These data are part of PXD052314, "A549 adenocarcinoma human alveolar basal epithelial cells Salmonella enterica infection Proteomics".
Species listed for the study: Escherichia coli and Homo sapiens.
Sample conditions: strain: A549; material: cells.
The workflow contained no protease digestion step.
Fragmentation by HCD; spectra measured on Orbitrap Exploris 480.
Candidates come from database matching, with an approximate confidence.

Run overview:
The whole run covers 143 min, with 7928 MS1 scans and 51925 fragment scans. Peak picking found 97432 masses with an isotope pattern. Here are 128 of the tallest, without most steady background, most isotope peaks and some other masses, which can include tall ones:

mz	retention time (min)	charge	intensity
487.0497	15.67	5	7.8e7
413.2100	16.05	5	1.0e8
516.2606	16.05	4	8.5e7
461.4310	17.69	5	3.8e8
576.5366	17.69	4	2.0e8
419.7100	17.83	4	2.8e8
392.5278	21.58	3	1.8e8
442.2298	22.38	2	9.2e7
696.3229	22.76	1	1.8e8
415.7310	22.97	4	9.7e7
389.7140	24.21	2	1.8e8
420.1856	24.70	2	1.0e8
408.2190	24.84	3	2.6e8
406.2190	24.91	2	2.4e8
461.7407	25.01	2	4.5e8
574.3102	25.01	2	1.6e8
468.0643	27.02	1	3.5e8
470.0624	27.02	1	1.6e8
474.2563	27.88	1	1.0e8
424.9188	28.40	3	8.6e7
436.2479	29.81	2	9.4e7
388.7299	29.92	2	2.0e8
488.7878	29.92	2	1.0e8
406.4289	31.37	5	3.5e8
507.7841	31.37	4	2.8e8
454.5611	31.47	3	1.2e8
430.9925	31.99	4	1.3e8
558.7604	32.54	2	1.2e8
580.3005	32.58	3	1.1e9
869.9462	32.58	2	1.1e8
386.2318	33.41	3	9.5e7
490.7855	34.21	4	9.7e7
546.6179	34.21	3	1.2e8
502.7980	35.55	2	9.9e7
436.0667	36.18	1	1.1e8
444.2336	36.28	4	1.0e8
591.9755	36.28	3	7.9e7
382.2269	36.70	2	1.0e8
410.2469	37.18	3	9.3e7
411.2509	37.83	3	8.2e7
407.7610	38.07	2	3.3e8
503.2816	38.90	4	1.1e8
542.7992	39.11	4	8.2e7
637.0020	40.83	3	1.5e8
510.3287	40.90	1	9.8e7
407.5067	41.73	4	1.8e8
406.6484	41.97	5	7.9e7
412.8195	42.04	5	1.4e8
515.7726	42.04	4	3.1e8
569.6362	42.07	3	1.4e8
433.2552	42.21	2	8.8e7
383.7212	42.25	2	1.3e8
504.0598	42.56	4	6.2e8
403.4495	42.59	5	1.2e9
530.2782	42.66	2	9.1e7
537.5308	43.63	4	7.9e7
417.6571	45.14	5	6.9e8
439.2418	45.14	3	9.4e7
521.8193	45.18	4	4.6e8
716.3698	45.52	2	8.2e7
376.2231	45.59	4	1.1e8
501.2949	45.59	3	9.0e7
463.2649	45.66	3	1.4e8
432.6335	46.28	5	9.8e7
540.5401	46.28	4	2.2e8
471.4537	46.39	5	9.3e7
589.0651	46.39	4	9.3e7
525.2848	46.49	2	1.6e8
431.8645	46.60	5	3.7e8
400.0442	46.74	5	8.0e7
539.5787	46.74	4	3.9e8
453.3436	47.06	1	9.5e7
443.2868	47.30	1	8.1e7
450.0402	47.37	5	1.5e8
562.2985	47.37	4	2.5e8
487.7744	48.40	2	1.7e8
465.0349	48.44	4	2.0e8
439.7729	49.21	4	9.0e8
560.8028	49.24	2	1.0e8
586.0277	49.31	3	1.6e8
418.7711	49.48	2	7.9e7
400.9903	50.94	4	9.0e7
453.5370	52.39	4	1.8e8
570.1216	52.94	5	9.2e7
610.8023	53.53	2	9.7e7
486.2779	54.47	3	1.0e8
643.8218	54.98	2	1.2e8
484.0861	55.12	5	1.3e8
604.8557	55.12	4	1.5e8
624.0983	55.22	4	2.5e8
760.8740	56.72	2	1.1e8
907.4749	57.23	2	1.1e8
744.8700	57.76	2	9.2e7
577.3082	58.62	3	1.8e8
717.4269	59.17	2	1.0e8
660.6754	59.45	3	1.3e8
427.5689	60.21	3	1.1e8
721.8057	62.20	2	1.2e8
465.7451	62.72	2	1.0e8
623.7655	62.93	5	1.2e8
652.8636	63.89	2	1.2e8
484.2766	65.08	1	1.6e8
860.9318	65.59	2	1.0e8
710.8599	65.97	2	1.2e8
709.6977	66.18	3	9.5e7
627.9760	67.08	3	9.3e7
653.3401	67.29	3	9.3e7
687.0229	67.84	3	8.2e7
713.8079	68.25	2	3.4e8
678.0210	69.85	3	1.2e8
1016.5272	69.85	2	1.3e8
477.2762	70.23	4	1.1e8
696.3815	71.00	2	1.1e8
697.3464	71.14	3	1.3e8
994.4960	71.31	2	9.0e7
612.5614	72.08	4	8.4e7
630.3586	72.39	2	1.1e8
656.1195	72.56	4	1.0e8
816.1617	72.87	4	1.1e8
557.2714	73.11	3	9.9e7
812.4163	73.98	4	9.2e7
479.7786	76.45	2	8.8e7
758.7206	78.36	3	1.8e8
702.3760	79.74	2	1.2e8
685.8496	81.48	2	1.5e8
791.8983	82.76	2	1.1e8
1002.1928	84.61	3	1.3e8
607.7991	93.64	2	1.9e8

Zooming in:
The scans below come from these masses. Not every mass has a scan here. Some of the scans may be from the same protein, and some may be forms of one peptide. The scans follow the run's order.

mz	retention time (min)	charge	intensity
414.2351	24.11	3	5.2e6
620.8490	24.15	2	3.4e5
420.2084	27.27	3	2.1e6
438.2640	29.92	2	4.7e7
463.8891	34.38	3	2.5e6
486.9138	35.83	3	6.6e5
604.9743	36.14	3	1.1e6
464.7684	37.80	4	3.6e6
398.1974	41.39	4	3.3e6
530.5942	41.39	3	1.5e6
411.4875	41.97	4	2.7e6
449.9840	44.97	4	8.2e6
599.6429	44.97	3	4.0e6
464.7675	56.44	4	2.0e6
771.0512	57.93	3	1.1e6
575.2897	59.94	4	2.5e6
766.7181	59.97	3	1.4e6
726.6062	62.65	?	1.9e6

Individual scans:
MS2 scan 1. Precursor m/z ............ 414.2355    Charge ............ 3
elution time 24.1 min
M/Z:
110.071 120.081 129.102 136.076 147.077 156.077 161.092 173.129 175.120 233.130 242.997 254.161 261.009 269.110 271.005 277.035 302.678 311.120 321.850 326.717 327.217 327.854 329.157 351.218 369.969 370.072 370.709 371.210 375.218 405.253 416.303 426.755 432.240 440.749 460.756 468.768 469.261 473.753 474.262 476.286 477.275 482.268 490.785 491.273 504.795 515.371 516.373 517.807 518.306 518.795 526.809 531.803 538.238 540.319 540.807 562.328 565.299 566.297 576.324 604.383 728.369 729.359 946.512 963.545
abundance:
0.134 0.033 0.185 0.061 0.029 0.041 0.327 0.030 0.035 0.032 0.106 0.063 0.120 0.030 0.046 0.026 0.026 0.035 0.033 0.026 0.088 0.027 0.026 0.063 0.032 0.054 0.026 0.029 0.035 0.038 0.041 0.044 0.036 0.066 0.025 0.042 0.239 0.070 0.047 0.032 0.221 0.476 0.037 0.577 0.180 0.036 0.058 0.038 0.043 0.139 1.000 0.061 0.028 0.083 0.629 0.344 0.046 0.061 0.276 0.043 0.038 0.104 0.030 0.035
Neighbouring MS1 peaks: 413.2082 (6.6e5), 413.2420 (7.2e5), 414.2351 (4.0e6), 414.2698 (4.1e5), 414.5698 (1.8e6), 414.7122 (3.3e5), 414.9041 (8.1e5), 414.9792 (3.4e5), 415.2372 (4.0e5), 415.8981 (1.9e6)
Putative peptide: PRHGRYLTVAA (0.99)
Explained peaks: y2 (161.09), b2 (254.16), b5^2+ (302.68), b7^2+ (440.75), b8^2+ (491.27), b9^2+ (540.81), b10^2+ (576.32), b7-NH3^2+ (432.24), b8-H2O^2+ (482.27), b9-H2O^2+ (531.80), immonium H (110.07), immonium Y (136.08)

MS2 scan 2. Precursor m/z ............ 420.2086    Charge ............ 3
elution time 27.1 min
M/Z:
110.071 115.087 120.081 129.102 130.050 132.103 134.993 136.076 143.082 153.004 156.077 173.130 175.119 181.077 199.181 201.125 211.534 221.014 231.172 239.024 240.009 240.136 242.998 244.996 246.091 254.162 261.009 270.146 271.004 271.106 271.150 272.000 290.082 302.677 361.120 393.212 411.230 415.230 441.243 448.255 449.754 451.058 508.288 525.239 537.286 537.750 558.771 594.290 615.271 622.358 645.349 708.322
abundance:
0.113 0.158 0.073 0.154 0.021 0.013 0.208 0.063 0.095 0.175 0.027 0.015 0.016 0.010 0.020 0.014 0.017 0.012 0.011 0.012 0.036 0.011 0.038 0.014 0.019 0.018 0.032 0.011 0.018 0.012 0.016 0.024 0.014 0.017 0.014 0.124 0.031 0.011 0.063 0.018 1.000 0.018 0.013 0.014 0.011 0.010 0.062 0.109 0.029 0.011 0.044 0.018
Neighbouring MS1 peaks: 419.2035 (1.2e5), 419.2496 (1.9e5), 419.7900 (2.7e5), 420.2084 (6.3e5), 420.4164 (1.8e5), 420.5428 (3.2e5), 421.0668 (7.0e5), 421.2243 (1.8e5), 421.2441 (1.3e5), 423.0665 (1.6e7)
Putative peptide: AACDPRHGRYL (0.95)
Explained peaks: y1 (132.10), y4 (508.29), y5 (645.35), y7^2+ (449.75), y9^2+ (558.77), y10^2+ (594.29), b2 (143.08), b3 (246.09), b4 (361.12), y7-NH3^2+ (441.24), a2 (115.09), internal PR (254.16), internal ACD (290.08), immonium H (110.07), immonium Y (136.08)

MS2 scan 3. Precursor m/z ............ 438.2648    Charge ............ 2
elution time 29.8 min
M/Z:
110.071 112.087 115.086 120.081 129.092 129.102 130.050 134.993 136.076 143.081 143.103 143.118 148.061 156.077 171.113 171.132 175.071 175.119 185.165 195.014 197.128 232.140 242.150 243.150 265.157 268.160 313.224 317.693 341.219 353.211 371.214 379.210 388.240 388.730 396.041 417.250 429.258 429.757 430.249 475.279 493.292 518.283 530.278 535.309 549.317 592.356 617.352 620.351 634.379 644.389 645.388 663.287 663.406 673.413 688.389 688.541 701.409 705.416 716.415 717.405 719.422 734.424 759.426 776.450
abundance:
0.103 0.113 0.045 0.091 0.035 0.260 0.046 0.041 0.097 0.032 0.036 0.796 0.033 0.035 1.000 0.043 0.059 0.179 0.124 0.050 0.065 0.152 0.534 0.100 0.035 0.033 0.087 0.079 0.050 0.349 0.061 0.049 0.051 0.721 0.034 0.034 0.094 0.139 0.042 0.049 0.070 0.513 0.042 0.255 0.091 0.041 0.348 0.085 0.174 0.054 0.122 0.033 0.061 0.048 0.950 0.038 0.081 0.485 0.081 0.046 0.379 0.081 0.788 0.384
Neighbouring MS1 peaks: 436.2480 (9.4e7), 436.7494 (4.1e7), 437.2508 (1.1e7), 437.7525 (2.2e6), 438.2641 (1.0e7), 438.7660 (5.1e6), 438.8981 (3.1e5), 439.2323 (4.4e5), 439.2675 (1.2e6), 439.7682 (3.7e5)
Putative peptide: VAAVFRGR (0.99)
Explained peaks: y1 (175.12), y2 (232.14), y3 (388.24), y4 (535.31), y4^2+ (268.16), y5 (634.38), y5^2+ (317.69), y6 (705.42), y6^2+ (353.21), y7 (776.45), y7^2+ (388.73), b2 (171.11), b3 (242.15), b4 (341.22), b6 (644.39), b7 (701.41), y3-NH3 (371.21), y4-NH3 (518.28), y5-NH3 (617.35), y6-NH3 (688.39), y7-NH3 (759.43), a2 (143.12), a4 (313.22), a7 (673.41), precursor-H2O^2+ (429.26), internal AA-CO (115.09), internal AA (143.08), immonium R-NH3 (112.09), immonium F (120.08)

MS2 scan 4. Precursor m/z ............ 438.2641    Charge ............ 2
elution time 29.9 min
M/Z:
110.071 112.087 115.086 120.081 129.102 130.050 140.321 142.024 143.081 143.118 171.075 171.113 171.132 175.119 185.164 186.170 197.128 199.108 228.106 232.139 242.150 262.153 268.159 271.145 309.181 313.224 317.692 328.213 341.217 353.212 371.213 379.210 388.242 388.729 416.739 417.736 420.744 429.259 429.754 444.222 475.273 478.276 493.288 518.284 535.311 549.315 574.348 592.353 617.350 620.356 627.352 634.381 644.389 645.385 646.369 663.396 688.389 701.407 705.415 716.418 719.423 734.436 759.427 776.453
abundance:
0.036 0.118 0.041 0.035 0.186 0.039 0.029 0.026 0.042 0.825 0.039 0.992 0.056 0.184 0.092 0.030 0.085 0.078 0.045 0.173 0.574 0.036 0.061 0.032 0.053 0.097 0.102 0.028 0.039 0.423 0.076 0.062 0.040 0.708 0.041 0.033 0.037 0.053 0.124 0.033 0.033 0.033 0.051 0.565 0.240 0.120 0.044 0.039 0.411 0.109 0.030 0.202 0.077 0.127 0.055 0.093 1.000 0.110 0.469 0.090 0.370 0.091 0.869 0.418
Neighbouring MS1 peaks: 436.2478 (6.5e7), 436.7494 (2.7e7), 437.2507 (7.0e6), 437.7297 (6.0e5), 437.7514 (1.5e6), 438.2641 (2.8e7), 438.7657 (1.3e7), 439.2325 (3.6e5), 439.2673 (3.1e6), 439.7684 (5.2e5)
Same precursor as scan 3 and at about the same time. The peaks in common include that scan's y4, y4^2+, y5, y5^2+, y6, y6^2+, y7 and y7^2+.
Putative peptide: VAAVFRGR (0.99)
Explained peaks: y1 (175.12), y2 (232.14), y3 (388.24), y4 (535.31), y4^2+ (268.16), y5 (634.38), y5^2+ (317.69), y6 (705.42), y6^2+ (353.21), y7 (776.45), y7^2+ (388.73), b2 (171.11), b3 (242.15), b4 (341.22), b6 (644.39), b7 (701.41), y3-NH3 (371.21), y4-NH3 (518.28), y5-NH3 (617.35), y5-NH3^2+ (309.18), y6-NH3 (688.39), y7-NH3 (759.43), a2 (143.12), a4 (313.22), precursor-H2O^2+ (429.26), precursor-NH3^2+ (429.75), internal AA-CO (115.09), internal AA (143.08), immonium R-NH3 (112.09), immonium F (120.08)

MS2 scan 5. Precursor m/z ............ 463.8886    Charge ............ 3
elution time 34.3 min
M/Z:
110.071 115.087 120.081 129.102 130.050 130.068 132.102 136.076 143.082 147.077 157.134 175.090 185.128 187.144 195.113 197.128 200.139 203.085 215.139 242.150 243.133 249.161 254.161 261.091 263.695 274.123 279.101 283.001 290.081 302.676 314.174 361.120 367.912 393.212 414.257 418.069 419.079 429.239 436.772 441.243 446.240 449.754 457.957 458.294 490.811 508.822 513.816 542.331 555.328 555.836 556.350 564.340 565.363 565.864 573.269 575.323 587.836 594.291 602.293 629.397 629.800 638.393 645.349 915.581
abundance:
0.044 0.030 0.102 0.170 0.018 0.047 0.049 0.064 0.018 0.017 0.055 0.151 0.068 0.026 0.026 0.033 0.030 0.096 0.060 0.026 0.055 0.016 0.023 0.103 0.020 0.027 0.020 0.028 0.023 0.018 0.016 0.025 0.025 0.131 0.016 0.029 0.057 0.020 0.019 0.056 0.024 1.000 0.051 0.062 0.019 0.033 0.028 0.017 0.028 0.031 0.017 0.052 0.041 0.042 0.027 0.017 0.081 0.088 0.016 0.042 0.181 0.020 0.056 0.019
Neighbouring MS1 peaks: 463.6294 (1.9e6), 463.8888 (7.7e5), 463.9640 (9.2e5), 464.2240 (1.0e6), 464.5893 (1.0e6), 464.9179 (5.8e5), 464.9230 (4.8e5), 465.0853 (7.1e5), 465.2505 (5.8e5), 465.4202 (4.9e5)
Compared with scan 2, the neutral mass is about 131.04 Da heavier. The peaks in common include that scan's y1, y5, y7^2+ and y10^2+. Moved by the same mass: that scan's b2 to 274.12 (b3 here).
Putative peptide: MAACDPRHGRYL (0.99)
Explained peaks: y1 (132.10), y5 (645.35), y7^2+ (449.75), y10^2+ (594.29), b2 (203.09), b3 (274.12), y7-NH3^2+ (441.24), a2 (175.09), internal AA-CO (115.09), internal AA (143.08), internal PR (254.16), internal ACD (290.08), internal AACD (361.12), immonium H (110.07), immonium Y (136.08)

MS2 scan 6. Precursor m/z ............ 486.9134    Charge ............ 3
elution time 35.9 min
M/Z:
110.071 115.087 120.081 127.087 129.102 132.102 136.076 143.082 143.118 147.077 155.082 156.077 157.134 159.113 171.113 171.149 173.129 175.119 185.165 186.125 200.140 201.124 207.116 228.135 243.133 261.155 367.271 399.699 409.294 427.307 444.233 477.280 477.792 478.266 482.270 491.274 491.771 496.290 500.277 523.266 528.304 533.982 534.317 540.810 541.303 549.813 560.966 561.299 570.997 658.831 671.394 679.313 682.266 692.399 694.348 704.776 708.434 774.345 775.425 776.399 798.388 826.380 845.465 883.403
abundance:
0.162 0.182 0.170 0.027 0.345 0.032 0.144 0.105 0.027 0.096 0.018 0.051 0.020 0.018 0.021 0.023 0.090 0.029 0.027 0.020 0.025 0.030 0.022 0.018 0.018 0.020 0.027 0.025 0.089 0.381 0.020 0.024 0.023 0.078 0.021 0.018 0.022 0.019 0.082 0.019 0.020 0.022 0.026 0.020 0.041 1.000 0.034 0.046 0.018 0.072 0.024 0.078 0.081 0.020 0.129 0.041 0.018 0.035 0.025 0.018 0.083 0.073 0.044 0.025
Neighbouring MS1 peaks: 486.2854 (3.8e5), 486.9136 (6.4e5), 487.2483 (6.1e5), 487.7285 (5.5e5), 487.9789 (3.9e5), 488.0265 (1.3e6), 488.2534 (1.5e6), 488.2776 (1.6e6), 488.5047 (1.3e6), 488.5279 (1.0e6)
Compared with scan 2, the neutral mass is about 200.11 Da heavier. The peaks in common include that scan's b2. Shifted by that mass, divided by the ion's charge: scan 2's y5 to 845.47 (y7 here), y7^2+ to 549.81 (y9^2+ here), y9^2+ to 658.83 (y11^2+ here), y10^2+ to 694.35 (y12^2+ here).
Putative peptide: AACDPRHGRYLTV (0.90)
Explained peaks: y7 (845.47), y9^2+ (549.81), y11^2+ (658.83), y12^2+ (694.35), b2 (143.08), y2-H2O (201.12), y9-H2O^2+ (540.81), y9-NH3^2+ (541.30), a2 (115.09), immonium H (110.07), immonium Y (136.08)

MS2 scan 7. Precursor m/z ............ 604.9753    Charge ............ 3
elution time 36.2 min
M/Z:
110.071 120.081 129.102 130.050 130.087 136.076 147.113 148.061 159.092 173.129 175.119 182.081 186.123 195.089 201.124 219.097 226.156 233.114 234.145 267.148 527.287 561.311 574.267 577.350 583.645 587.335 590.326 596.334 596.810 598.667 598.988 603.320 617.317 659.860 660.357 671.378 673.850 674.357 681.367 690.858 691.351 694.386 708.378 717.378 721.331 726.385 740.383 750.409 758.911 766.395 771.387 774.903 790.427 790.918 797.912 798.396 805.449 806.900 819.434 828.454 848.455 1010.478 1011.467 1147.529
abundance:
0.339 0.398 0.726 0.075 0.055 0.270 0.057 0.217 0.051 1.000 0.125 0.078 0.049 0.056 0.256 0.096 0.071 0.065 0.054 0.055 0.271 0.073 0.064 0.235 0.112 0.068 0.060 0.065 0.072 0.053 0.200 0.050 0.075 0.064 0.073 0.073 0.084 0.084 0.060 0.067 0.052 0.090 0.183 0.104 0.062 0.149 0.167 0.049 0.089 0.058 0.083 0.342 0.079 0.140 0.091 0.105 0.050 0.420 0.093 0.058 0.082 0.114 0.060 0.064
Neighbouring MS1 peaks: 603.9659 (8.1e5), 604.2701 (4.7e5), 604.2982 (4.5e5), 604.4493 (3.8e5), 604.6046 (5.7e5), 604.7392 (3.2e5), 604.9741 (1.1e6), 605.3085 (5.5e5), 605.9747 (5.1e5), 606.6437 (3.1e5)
Putative peptide: TVAAVFRGRM[Oxidation]SMKEVD (0.75); else TVAAVFRGRMSM[Oxidation]KEVD (0.15)
Localization is not certain.
Explained peaks for the first candidate: y2 (233.11), y8 (1011.47), y13^2+ (771.39), y14^2+ (806.90), b2 (201.12), b11^2+ (596.81), b13^2+ (726.39), b14^2+ (790.92), y14-CH4SO^2+ (774.90), y14-NH3^2+ (798.40), b13-H2O^2+ (717.38), a2 (173.13), precursor-CH4SO^3+ (583.65), immonium F (120.08)

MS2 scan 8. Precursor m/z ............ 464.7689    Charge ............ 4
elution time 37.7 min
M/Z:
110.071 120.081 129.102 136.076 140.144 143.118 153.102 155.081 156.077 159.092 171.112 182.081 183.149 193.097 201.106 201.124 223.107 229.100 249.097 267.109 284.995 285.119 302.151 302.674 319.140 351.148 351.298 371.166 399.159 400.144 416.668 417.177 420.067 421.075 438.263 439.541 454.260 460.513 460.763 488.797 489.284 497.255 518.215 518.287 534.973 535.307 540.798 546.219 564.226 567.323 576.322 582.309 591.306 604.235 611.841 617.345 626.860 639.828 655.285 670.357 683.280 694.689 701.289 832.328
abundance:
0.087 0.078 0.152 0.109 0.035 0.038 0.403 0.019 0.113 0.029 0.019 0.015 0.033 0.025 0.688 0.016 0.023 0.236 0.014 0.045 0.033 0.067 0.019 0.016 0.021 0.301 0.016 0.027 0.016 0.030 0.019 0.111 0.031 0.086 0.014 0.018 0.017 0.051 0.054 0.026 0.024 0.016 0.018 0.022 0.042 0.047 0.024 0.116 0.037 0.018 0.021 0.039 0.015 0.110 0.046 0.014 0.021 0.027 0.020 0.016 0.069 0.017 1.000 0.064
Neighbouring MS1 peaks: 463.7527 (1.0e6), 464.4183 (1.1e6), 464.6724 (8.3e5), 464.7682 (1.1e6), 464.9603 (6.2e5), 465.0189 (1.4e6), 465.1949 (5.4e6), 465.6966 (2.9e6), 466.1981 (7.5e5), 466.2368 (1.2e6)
Compared with scan 1, this peptide measures about 615.36 Da heavier. The peaks in common include scan 1's b5^2+, b9^2+ and b10^2+.
Putative peptide: PRHGRYLTVAAVFRGR (0.90)
Explained peaks: y4 (535.31), y8^2+ (438.26), y11^2+ (626.86), y13^3+ (489.28), y14^3+ (534.97), b5^2+ (302.67), b9^2+ (540.80), b10^2+ (576.32), b11^2+ (611.84), y4-NH3 (518.29), y5-NH3 (617.35), b10-H2O^2+ (567.32), precursor-NH3^4+ (460.51), immonium H (110.07), immonium F (120.08), immonium Y (136.08), precursor-NH3^4+ 13C (460.76)
Probable co-eluting peptide: PMPGFDEH [z=2] - y1 (156.08), b2 (229.10), y2 (285.12), y3 (400.14), y5 (604.24), y6 (701.29), y7 (832.33)

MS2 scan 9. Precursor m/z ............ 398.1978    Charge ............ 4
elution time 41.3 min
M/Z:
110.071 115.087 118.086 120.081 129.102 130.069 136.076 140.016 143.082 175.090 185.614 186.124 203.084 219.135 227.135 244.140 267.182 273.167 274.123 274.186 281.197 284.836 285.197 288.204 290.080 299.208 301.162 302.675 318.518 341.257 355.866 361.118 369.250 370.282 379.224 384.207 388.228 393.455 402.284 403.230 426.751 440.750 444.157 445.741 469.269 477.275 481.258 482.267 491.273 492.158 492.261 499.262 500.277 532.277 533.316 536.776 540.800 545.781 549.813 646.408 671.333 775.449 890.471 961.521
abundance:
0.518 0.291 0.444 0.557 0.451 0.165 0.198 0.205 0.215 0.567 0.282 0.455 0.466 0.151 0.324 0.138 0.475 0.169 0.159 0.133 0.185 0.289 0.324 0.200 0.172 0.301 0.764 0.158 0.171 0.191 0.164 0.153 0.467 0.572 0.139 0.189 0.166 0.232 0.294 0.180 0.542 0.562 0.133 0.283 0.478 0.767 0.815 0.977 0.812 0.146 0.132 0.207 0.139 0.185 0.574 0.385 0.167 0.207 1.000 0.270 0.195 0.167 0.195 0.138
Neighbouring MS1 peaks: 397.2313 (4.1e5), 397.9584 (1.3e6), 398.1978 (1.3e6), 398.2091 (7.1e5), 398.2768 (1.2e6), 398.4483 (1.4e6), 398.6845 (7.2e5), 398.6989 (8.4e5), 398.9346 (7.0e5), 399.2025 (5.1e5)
Relative to scan 5, the neutral mass is about 200.12 Da heavier. The peaks in common include scan 5's b2 and b3. Shifted by that mass, divided by the ion's charge: that scan's y7^2+ to 549.81 (y9^2+ here).
Putative peptide: MAACDPRHGRYLTV (0.90)
Explained peaks: y1 (118.09), y2 (219.14), y9^2+ (549.81), b2 (203.08), b3 (274.12), b5 (492.16), y4-H2O (477.28), a2 (175.09), internal ACD (290.08), internal AACD (361.12), immonium H (110.07), immonium Y (136.08)
Probable co-eluting peptide: SRGPTEADELMKRV [z=4] - b2 (244.14), y2 (274.19), b3 (301.16), y3 (402.28), b5 (499.26), y5 (646.41), y6 (775.45), y7 (890.47), y8 (961.52)

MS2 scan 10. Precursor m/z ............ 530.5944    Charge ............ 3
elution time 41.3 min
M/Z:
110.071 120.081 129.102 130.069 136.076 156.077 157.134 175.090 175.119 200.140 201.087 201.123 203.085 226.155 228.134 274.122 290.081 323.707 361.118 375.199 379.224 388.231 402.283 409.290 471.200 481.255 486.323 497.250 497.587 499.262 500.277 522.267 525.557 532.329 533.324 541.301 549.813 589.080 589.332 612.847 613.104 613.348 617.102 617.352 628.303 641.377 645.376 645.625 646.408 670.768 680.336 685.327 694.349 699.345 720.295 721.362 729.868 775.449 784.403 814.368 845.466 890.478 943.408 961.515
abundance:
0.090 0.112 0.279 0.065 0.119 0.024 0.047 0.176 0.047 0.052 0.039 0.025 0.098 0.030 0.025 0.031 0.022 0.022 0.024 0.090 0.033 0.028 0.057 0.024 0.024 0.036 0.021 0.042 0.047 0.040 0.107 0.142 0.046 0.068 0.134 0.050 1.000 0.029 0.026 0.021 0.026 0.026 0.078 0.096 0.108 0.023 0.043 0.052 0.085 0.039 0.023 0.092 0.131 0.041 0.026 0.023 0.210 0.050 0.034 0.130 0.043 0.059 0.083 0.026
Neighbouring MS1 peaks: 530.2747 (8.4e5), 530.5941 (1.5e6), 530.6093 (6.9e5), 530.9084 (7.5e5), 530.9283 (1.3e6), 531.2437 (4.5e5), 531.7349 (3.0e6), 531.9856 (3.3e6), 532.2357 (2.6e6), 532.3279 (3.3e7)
The same neutral mass as scan 9, in a different charge state and at about the same time. Recurring here: scan 9's b2, b3 and y9^2+.
Putative peptide: MAACDPRHGRYLTV (0.90)
Explained peaks: y7 (845.47), y9^2+ (549.81), y12^2+ (694.35), y13^2+ (729.87), b2 (203.09), b3 (274.12), y2-H2O (201.12), y9-NH3^2+ (541.30), a2 (175.09), internal ACD (290.08), internal AACD (361.12), immonium H (110.07), immonium Y (136.08)
Probable co-eluting peptide: SRGPTEADELMKRV [z=3] - y3 (402.28), b5 (499.26), y4 (533.32), b6 (628.30), y5 (646.41), b7 (699.35), y6 (775.45), b8 (814.37), y7 (890.48), b9 (943.41), y8 (961.52)

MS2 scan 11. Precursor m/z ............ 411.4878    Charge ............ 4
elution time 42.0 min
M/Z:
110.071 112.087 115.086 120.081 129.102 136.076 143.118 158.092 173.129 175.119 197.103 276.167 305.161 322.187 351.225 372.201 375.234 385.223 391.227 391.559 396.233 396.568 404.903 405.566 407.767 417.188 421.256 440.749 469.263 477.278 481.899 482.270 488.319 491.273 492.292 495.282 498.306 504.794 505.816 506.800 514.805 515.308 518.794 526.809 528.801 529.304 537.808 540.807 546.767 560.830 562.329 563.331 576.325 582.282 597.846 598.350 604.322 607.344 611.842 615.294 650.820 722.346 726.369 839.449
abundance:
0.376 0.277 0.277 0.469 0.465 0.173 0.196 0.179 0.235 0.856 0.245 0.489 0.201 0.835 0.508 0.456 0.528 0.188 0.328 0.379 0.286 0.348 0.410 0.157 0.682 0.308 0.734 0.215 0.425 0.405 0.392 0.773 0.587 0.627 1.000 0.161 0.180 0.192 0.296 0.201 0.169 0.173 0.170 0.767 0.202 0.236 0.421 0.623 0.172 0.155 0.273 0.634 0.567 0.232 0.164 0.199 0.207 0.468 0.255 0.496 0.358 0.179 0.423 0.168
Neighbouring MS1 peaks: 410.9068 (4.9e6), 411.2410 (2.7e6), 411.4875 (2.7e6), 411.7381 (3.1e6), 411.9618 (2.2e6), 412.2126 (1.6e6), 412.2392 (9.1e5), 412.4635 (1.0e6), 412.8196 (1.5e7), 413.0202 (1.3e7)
Against scan 8, this peptide measures about 213.12 Da lighter. The peaks in common include scan 8's b9^2+, b10^2+ and b11^2+. Moved by the same mass: scan 8's y4 to 322.19 (y2 here).
Putative peptide: PRHGRYLTVAAVFR (0.99)
Explained peaks: y1 (175.12), y2 (322.19), y3 (421.26), y4 (492.29), y5 (563.33), y10^2+ (598.35), b7^2+ (440.75), b8^2+ (491.27), b9^2+ (540.81), b10^2+ (576.33), b11^2+ (611.84), y1-NH3 (158.09), y2-NH3 (305.16), b8-H2O^2+ (482.27), immonium H (110.07), immonium R-NH3 (112.09), immonium F (120.08), immonium Y (136.08)

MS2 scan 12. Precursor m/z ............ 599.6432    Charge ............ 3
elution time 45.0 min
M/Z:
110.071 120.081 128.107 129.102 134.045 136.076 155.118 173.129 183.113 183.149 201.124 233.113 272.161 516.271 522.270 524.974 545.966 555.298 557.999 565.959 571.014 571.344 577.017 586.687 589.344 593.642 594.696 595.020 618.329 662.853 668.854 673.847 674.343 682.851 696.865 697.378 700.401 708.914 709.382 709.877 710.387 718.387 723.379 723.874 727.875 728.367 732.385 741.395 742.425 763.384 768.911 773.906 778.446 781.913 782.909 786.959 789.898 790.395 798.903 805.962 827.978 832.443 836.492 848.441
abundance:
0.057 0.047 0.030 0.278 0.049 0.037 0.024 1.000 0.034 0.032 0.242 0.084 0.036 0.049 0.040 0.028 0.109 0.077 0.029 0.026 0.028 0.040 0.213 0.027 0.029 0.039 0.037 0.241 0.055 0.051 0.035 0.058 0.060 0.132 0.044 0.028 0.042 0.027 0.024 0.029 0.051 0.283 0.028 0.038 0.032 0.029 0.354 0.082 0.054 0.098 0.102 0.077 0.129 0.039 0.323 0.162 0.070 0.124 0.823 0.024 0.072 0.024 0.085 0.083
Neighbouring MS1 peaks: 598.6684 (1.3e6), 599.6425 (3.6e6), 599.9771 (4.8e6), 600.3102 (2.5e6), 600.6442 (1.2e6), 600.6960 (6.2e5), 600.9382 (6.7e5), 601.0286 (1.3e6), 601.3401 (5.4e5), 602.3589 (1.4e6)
Putative peptide: TVAAVFRGRMSMKEVD (0.99)
Explained peaks: y1 (134.05), y2 (233.11), y13^2+ (763.38), y14^2+ (798.90), y15^2+ (848.44), y15^3+ (565.96), b2 (201.12), b3 (272.16), b13^2+ (718.39), b14^2+ (782.91), b15^2+ (832.44), y14-H2O^2+ (789.90), y14-NH3^2+ (790.40), b2-H2O (183.11), b13-H2O^2+ (709.38), b13-NH3^2+ (709.88), b14-H2O^2+ (773.91), a2 (173.13), precursor-H2O^3+ (593.64), immonium F (120.08)

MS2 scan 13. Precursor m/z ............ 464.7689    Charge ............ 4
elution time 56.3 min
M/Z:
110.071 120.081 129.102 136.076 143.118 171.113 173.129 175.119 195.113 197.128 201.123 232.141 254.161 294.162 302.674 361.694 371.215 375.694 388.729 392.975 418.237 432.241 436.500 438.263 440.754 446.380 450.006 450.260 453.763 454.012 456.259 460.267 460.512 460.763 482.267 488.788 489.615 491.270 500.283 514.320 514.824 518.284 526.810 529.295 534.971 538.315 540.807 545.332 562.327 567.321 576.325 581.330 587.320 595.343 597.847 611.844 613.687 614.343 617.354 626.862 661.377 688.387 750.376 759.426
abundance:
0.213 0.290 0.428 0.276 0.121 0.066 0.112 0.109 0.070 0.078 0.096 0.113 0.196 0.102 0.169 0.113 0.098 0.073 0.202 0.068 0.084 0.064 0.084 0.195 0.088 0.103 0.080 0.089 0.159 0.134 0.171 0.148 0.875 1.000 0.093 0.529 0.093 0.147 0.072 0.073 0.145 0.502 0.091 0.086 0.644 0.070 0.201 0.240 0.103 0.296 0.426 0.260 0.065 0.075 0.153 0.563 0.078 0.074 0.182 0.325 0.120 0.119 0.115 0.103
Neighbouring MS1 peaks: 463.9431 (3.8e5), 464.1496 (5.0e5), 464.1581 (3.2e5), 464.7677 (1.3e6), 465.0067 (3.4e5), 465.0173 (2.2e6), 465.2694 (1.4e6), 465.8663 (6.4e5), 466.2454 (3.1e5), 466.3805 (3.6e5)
Same precursor as scan 8, but 19 min later. The peaks in common include that scan's b5^2+, b9^2+, b10^2+, b11^2+, y8^2+, y11^2+ and y14^3+.
Putative peptide: PRHGRYLTVAAVFRGR (0.99)
Explained peaks: y1 (175.12), y2 (232.14), y7^2+ (388.73), y8^2+ (438.26), y9^2+ (488.79), y10^2+ (545.33), y11^2+ (626.86), y14^3+ (534.97), b2 (254.16), b5^2+ (302.67), b7^2+ (440.75), b8^2+ (491.27), b9^2+ (540.81), b10^2+ (576.33), b11^2+ (611.84), b12^2+ (661.38), y3-NH3 (371.22), y4-NH3 (518.28), y5-NH3 (617.35), y6-NH3 (688.39), y7-NH3 (759.43), b5-NH3 (587.32), b5-NH3^2+ (294.16), b6-NH3 (750.38), b6-NH3^2+ (375.69), b8-H2O^2+ (482.27), b10-H2O^2+ (567.32), precursor-H2O^4+ (460.27), precursor-NH3^4+ (460.51), internal VA-CO (143.12), internal VA (171.11), internal TV-CO (173.13), internal TV (201.12), immonium H (110.07), immonium F (120.08), immonium Y (136.08), precursor-NH3^4+ 13C (460.76)

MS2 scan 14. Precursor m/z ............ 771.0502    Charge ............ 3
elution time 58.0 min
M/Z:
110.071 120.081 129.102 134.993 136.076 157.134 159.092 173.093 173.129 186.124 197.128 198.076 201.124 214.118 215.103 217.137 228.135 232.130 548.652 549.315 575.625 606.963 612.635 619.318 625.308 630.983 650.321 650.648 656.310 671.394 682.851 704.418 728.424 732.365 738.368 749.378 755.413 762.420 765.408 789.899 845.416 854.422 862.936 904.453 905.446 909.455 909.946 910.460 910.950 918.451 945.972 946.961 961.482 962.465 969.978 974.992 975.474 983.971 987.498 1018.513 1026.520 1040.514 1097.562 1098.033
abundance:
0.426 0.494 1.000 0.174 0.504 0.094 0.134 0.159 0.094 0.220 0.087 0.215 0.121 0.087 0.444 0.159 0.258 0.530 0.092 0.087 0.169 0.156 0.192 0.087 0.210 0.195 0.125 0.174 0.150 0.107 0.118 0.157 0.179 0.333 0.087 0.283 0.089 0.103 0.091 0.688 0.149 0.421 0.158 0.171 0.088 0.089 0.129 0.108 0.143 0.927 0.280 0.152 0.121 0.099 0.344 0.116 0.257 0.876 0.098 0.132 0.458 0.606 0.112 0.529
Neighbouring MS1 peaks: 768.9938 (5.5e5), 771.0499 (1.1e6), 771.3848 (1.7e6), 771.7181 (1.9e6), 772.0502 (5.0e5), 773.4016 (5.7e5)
Putative peptide: AAVFRGRMSMKEVDEQMLNV (0.90)
Explained peaks: y2 (232.13), b12^2+ (682.85), b14^2+ (789.90), b15^2+ (854.42), b16^2+ (918.45), b17^2+ (983.97), b18^2+ (1040.51), y2-H2O (214.12), y2-NH3 (215.10), b15-H2O^2+ (845.42), b16-NH3^2+ (909.95), immonium F (120.08)

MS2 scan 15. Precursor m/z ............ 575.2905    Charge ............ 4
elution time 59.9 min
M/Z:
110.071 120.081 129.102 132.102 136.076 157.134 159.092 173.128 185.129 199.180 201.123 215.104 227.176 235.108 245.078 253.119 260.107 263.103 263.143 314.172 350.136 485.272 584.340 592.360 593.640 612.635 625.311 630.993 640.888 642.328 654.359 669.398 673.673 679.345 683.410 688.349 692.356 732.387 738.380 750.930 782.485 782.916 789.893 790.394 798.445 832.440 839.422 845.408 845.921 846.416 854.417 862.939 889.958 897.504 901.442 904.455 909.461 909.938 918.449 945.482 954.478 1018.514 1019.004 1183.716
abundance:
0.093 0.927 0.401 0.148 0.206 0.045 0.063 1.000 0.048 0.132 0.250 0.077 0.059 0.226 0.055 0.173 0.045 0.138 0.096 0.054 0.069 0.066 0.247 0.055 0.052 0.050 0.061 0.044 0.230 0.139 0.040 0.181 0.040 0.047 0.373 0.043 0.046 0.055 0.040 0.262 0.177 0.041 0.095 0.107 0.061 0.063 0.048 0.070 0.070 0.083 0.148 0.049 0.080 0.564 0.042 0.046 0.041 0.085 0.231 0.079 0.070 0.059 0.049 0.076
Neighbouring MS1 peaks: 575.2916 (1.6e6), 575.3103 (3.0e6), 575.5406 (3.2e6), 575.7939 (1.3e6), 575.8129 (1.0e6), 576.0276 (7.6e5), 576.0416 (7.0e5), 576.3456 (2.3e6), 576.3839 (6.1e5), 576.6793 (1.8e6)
Against scan 12, this peptide measures about 501.23 Da heavier. Recurring here: scan 12's b2, b14^2+ and b15^2+.
Putative peptide: TVAAVFRGRMSMKEVDEQML (0.90)
Explained peaks: y1 (132.10), y2 (263.14), b2 (201.12), b14^2+ (782.92), b15^2+ (832.44), b16^2+ (889.96), b16^3+ (593.64), b17^2+ (954.48), b18^2+ (1018.51), b18^3+ (679.35), y14-H2O^2+ (846.42), b17-H2O^2+ (945.48), a2 (173.13), immonium F (120.08)

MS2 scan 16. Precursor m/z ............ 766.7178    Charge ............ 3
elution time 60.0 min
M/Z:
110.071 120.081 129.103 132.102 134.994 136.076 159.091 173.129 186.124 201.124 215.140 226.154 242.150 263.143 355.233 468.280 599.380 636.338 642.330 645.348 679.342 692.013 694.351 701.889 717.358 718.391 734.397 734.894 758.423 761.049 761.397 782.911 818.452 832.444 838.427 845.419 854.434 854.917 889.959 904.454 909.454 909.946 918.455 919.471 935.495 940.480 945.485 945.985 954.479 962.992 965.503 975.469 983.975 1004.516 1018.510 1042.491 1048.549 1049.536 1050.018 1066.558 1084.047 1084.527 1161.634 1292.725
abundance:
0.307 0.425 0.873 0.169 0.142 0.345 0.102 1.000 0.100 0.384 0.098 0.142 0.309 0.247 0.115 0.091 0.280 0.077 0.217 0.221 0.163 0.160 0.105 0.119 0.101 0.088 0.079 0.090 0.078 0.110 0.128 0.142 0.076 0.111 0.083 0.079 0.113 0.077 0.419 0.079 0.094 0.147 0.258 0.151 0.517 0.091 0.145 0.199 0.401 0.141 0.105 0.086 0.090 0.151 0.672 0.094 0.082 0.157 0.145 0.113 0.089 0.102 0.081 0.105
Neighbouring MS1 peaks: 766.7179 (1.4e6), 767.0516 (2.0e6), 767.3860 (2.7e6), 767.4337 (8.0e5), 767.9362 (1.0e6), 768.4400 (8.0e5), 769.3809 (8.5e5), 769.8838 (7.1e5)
Same neutral mass as scan 15, at another charge and at about the same time. The peaks in common include scan 15's b2, b14^2+, b15^2+, b16^2+, b17^2+, b18^2+, y1 and y2.
Putative peptide: TVAAVFRGRMSMKEVDEQML (0.90)
Explained peaks: y1 (132.10), y2 (263.14), b2 (201.12), b13^2+ (718.39), b14^2+ (782.91), b15^2+ (832.44), b16^2+ (889.96), b17^2+ (954.48), b18^2+ (1018.51), b17-H2O^2+ (945.49), a2 (173.13), precursor-NH3^3+ (761.05), internal VAA (242.15), immonium F (120.08), b17-H2O^2+ 13C (945.99)

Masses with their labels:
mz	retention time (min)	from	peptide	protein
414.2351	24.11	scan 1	PRHGRYLTVAA	TUBB (or a close relative)
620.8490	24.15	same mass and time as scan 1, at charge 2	PRHGRYLTVAA	TUBB (or a close relative)
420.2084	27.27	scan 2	AACDPRHGRYL	TUBB (or a close relative)
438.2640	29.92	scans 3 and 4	VAAVFRGR	TUBB (or a close relative)
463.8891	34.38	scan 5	MAACDPRHGRYL	TUBB (or a close relative)
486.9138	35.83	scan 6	AACDPRHGRYLTV	TUBB (or a close relative)
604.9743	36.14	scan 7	TVAAVFRGRM[Oxidation]SMKEVD (site uncertain)	TUBB (or a close relative)
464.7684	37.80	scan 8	PRHGRYLTVAAVFRGR	TUBB (or a close relative)
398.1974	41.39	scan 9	MAACDPRHGRYLTV	TUBB (or a close relative)
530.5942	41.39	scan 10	MAACDPRHGRYLTV	TUBB (or a close relative)
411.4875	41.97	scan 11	PRHGRYLTVAAVFR	TUBB (or a close relative)
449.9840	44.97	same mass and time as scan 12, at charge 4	TVAAVFRGRMSMKEVD	TUBB (or a close relative)
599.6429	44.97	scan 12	TVAAVFRGRMSMKEVD	TUBB (or a close relative)
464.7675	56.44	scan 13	PRHGRYLTVAAVFRGR	TUBB (or a close relative)
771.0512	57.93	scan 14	AAVFRGRMSMKEVDEQMLNV	TUBB (or a close relative)
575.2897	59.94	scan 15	TVAAVFRGRMSMKEVDEQML	TUBB (or a close relative)
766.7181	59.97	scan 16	TVAAVFRGRMSMKEVDEQML	TUBB (or a close relative)
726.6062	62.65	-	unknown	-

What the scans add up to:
- Scans 1, 2, 3, 4, 5, 6, 7, 8, 9, 10, 11, 12, 13, 14, 15 and 16: 11 peptides of Tubulin beta chain (TUBB, P07437). These scans cover residues 300-333 of its 444 residues. Each could also come from a close relative.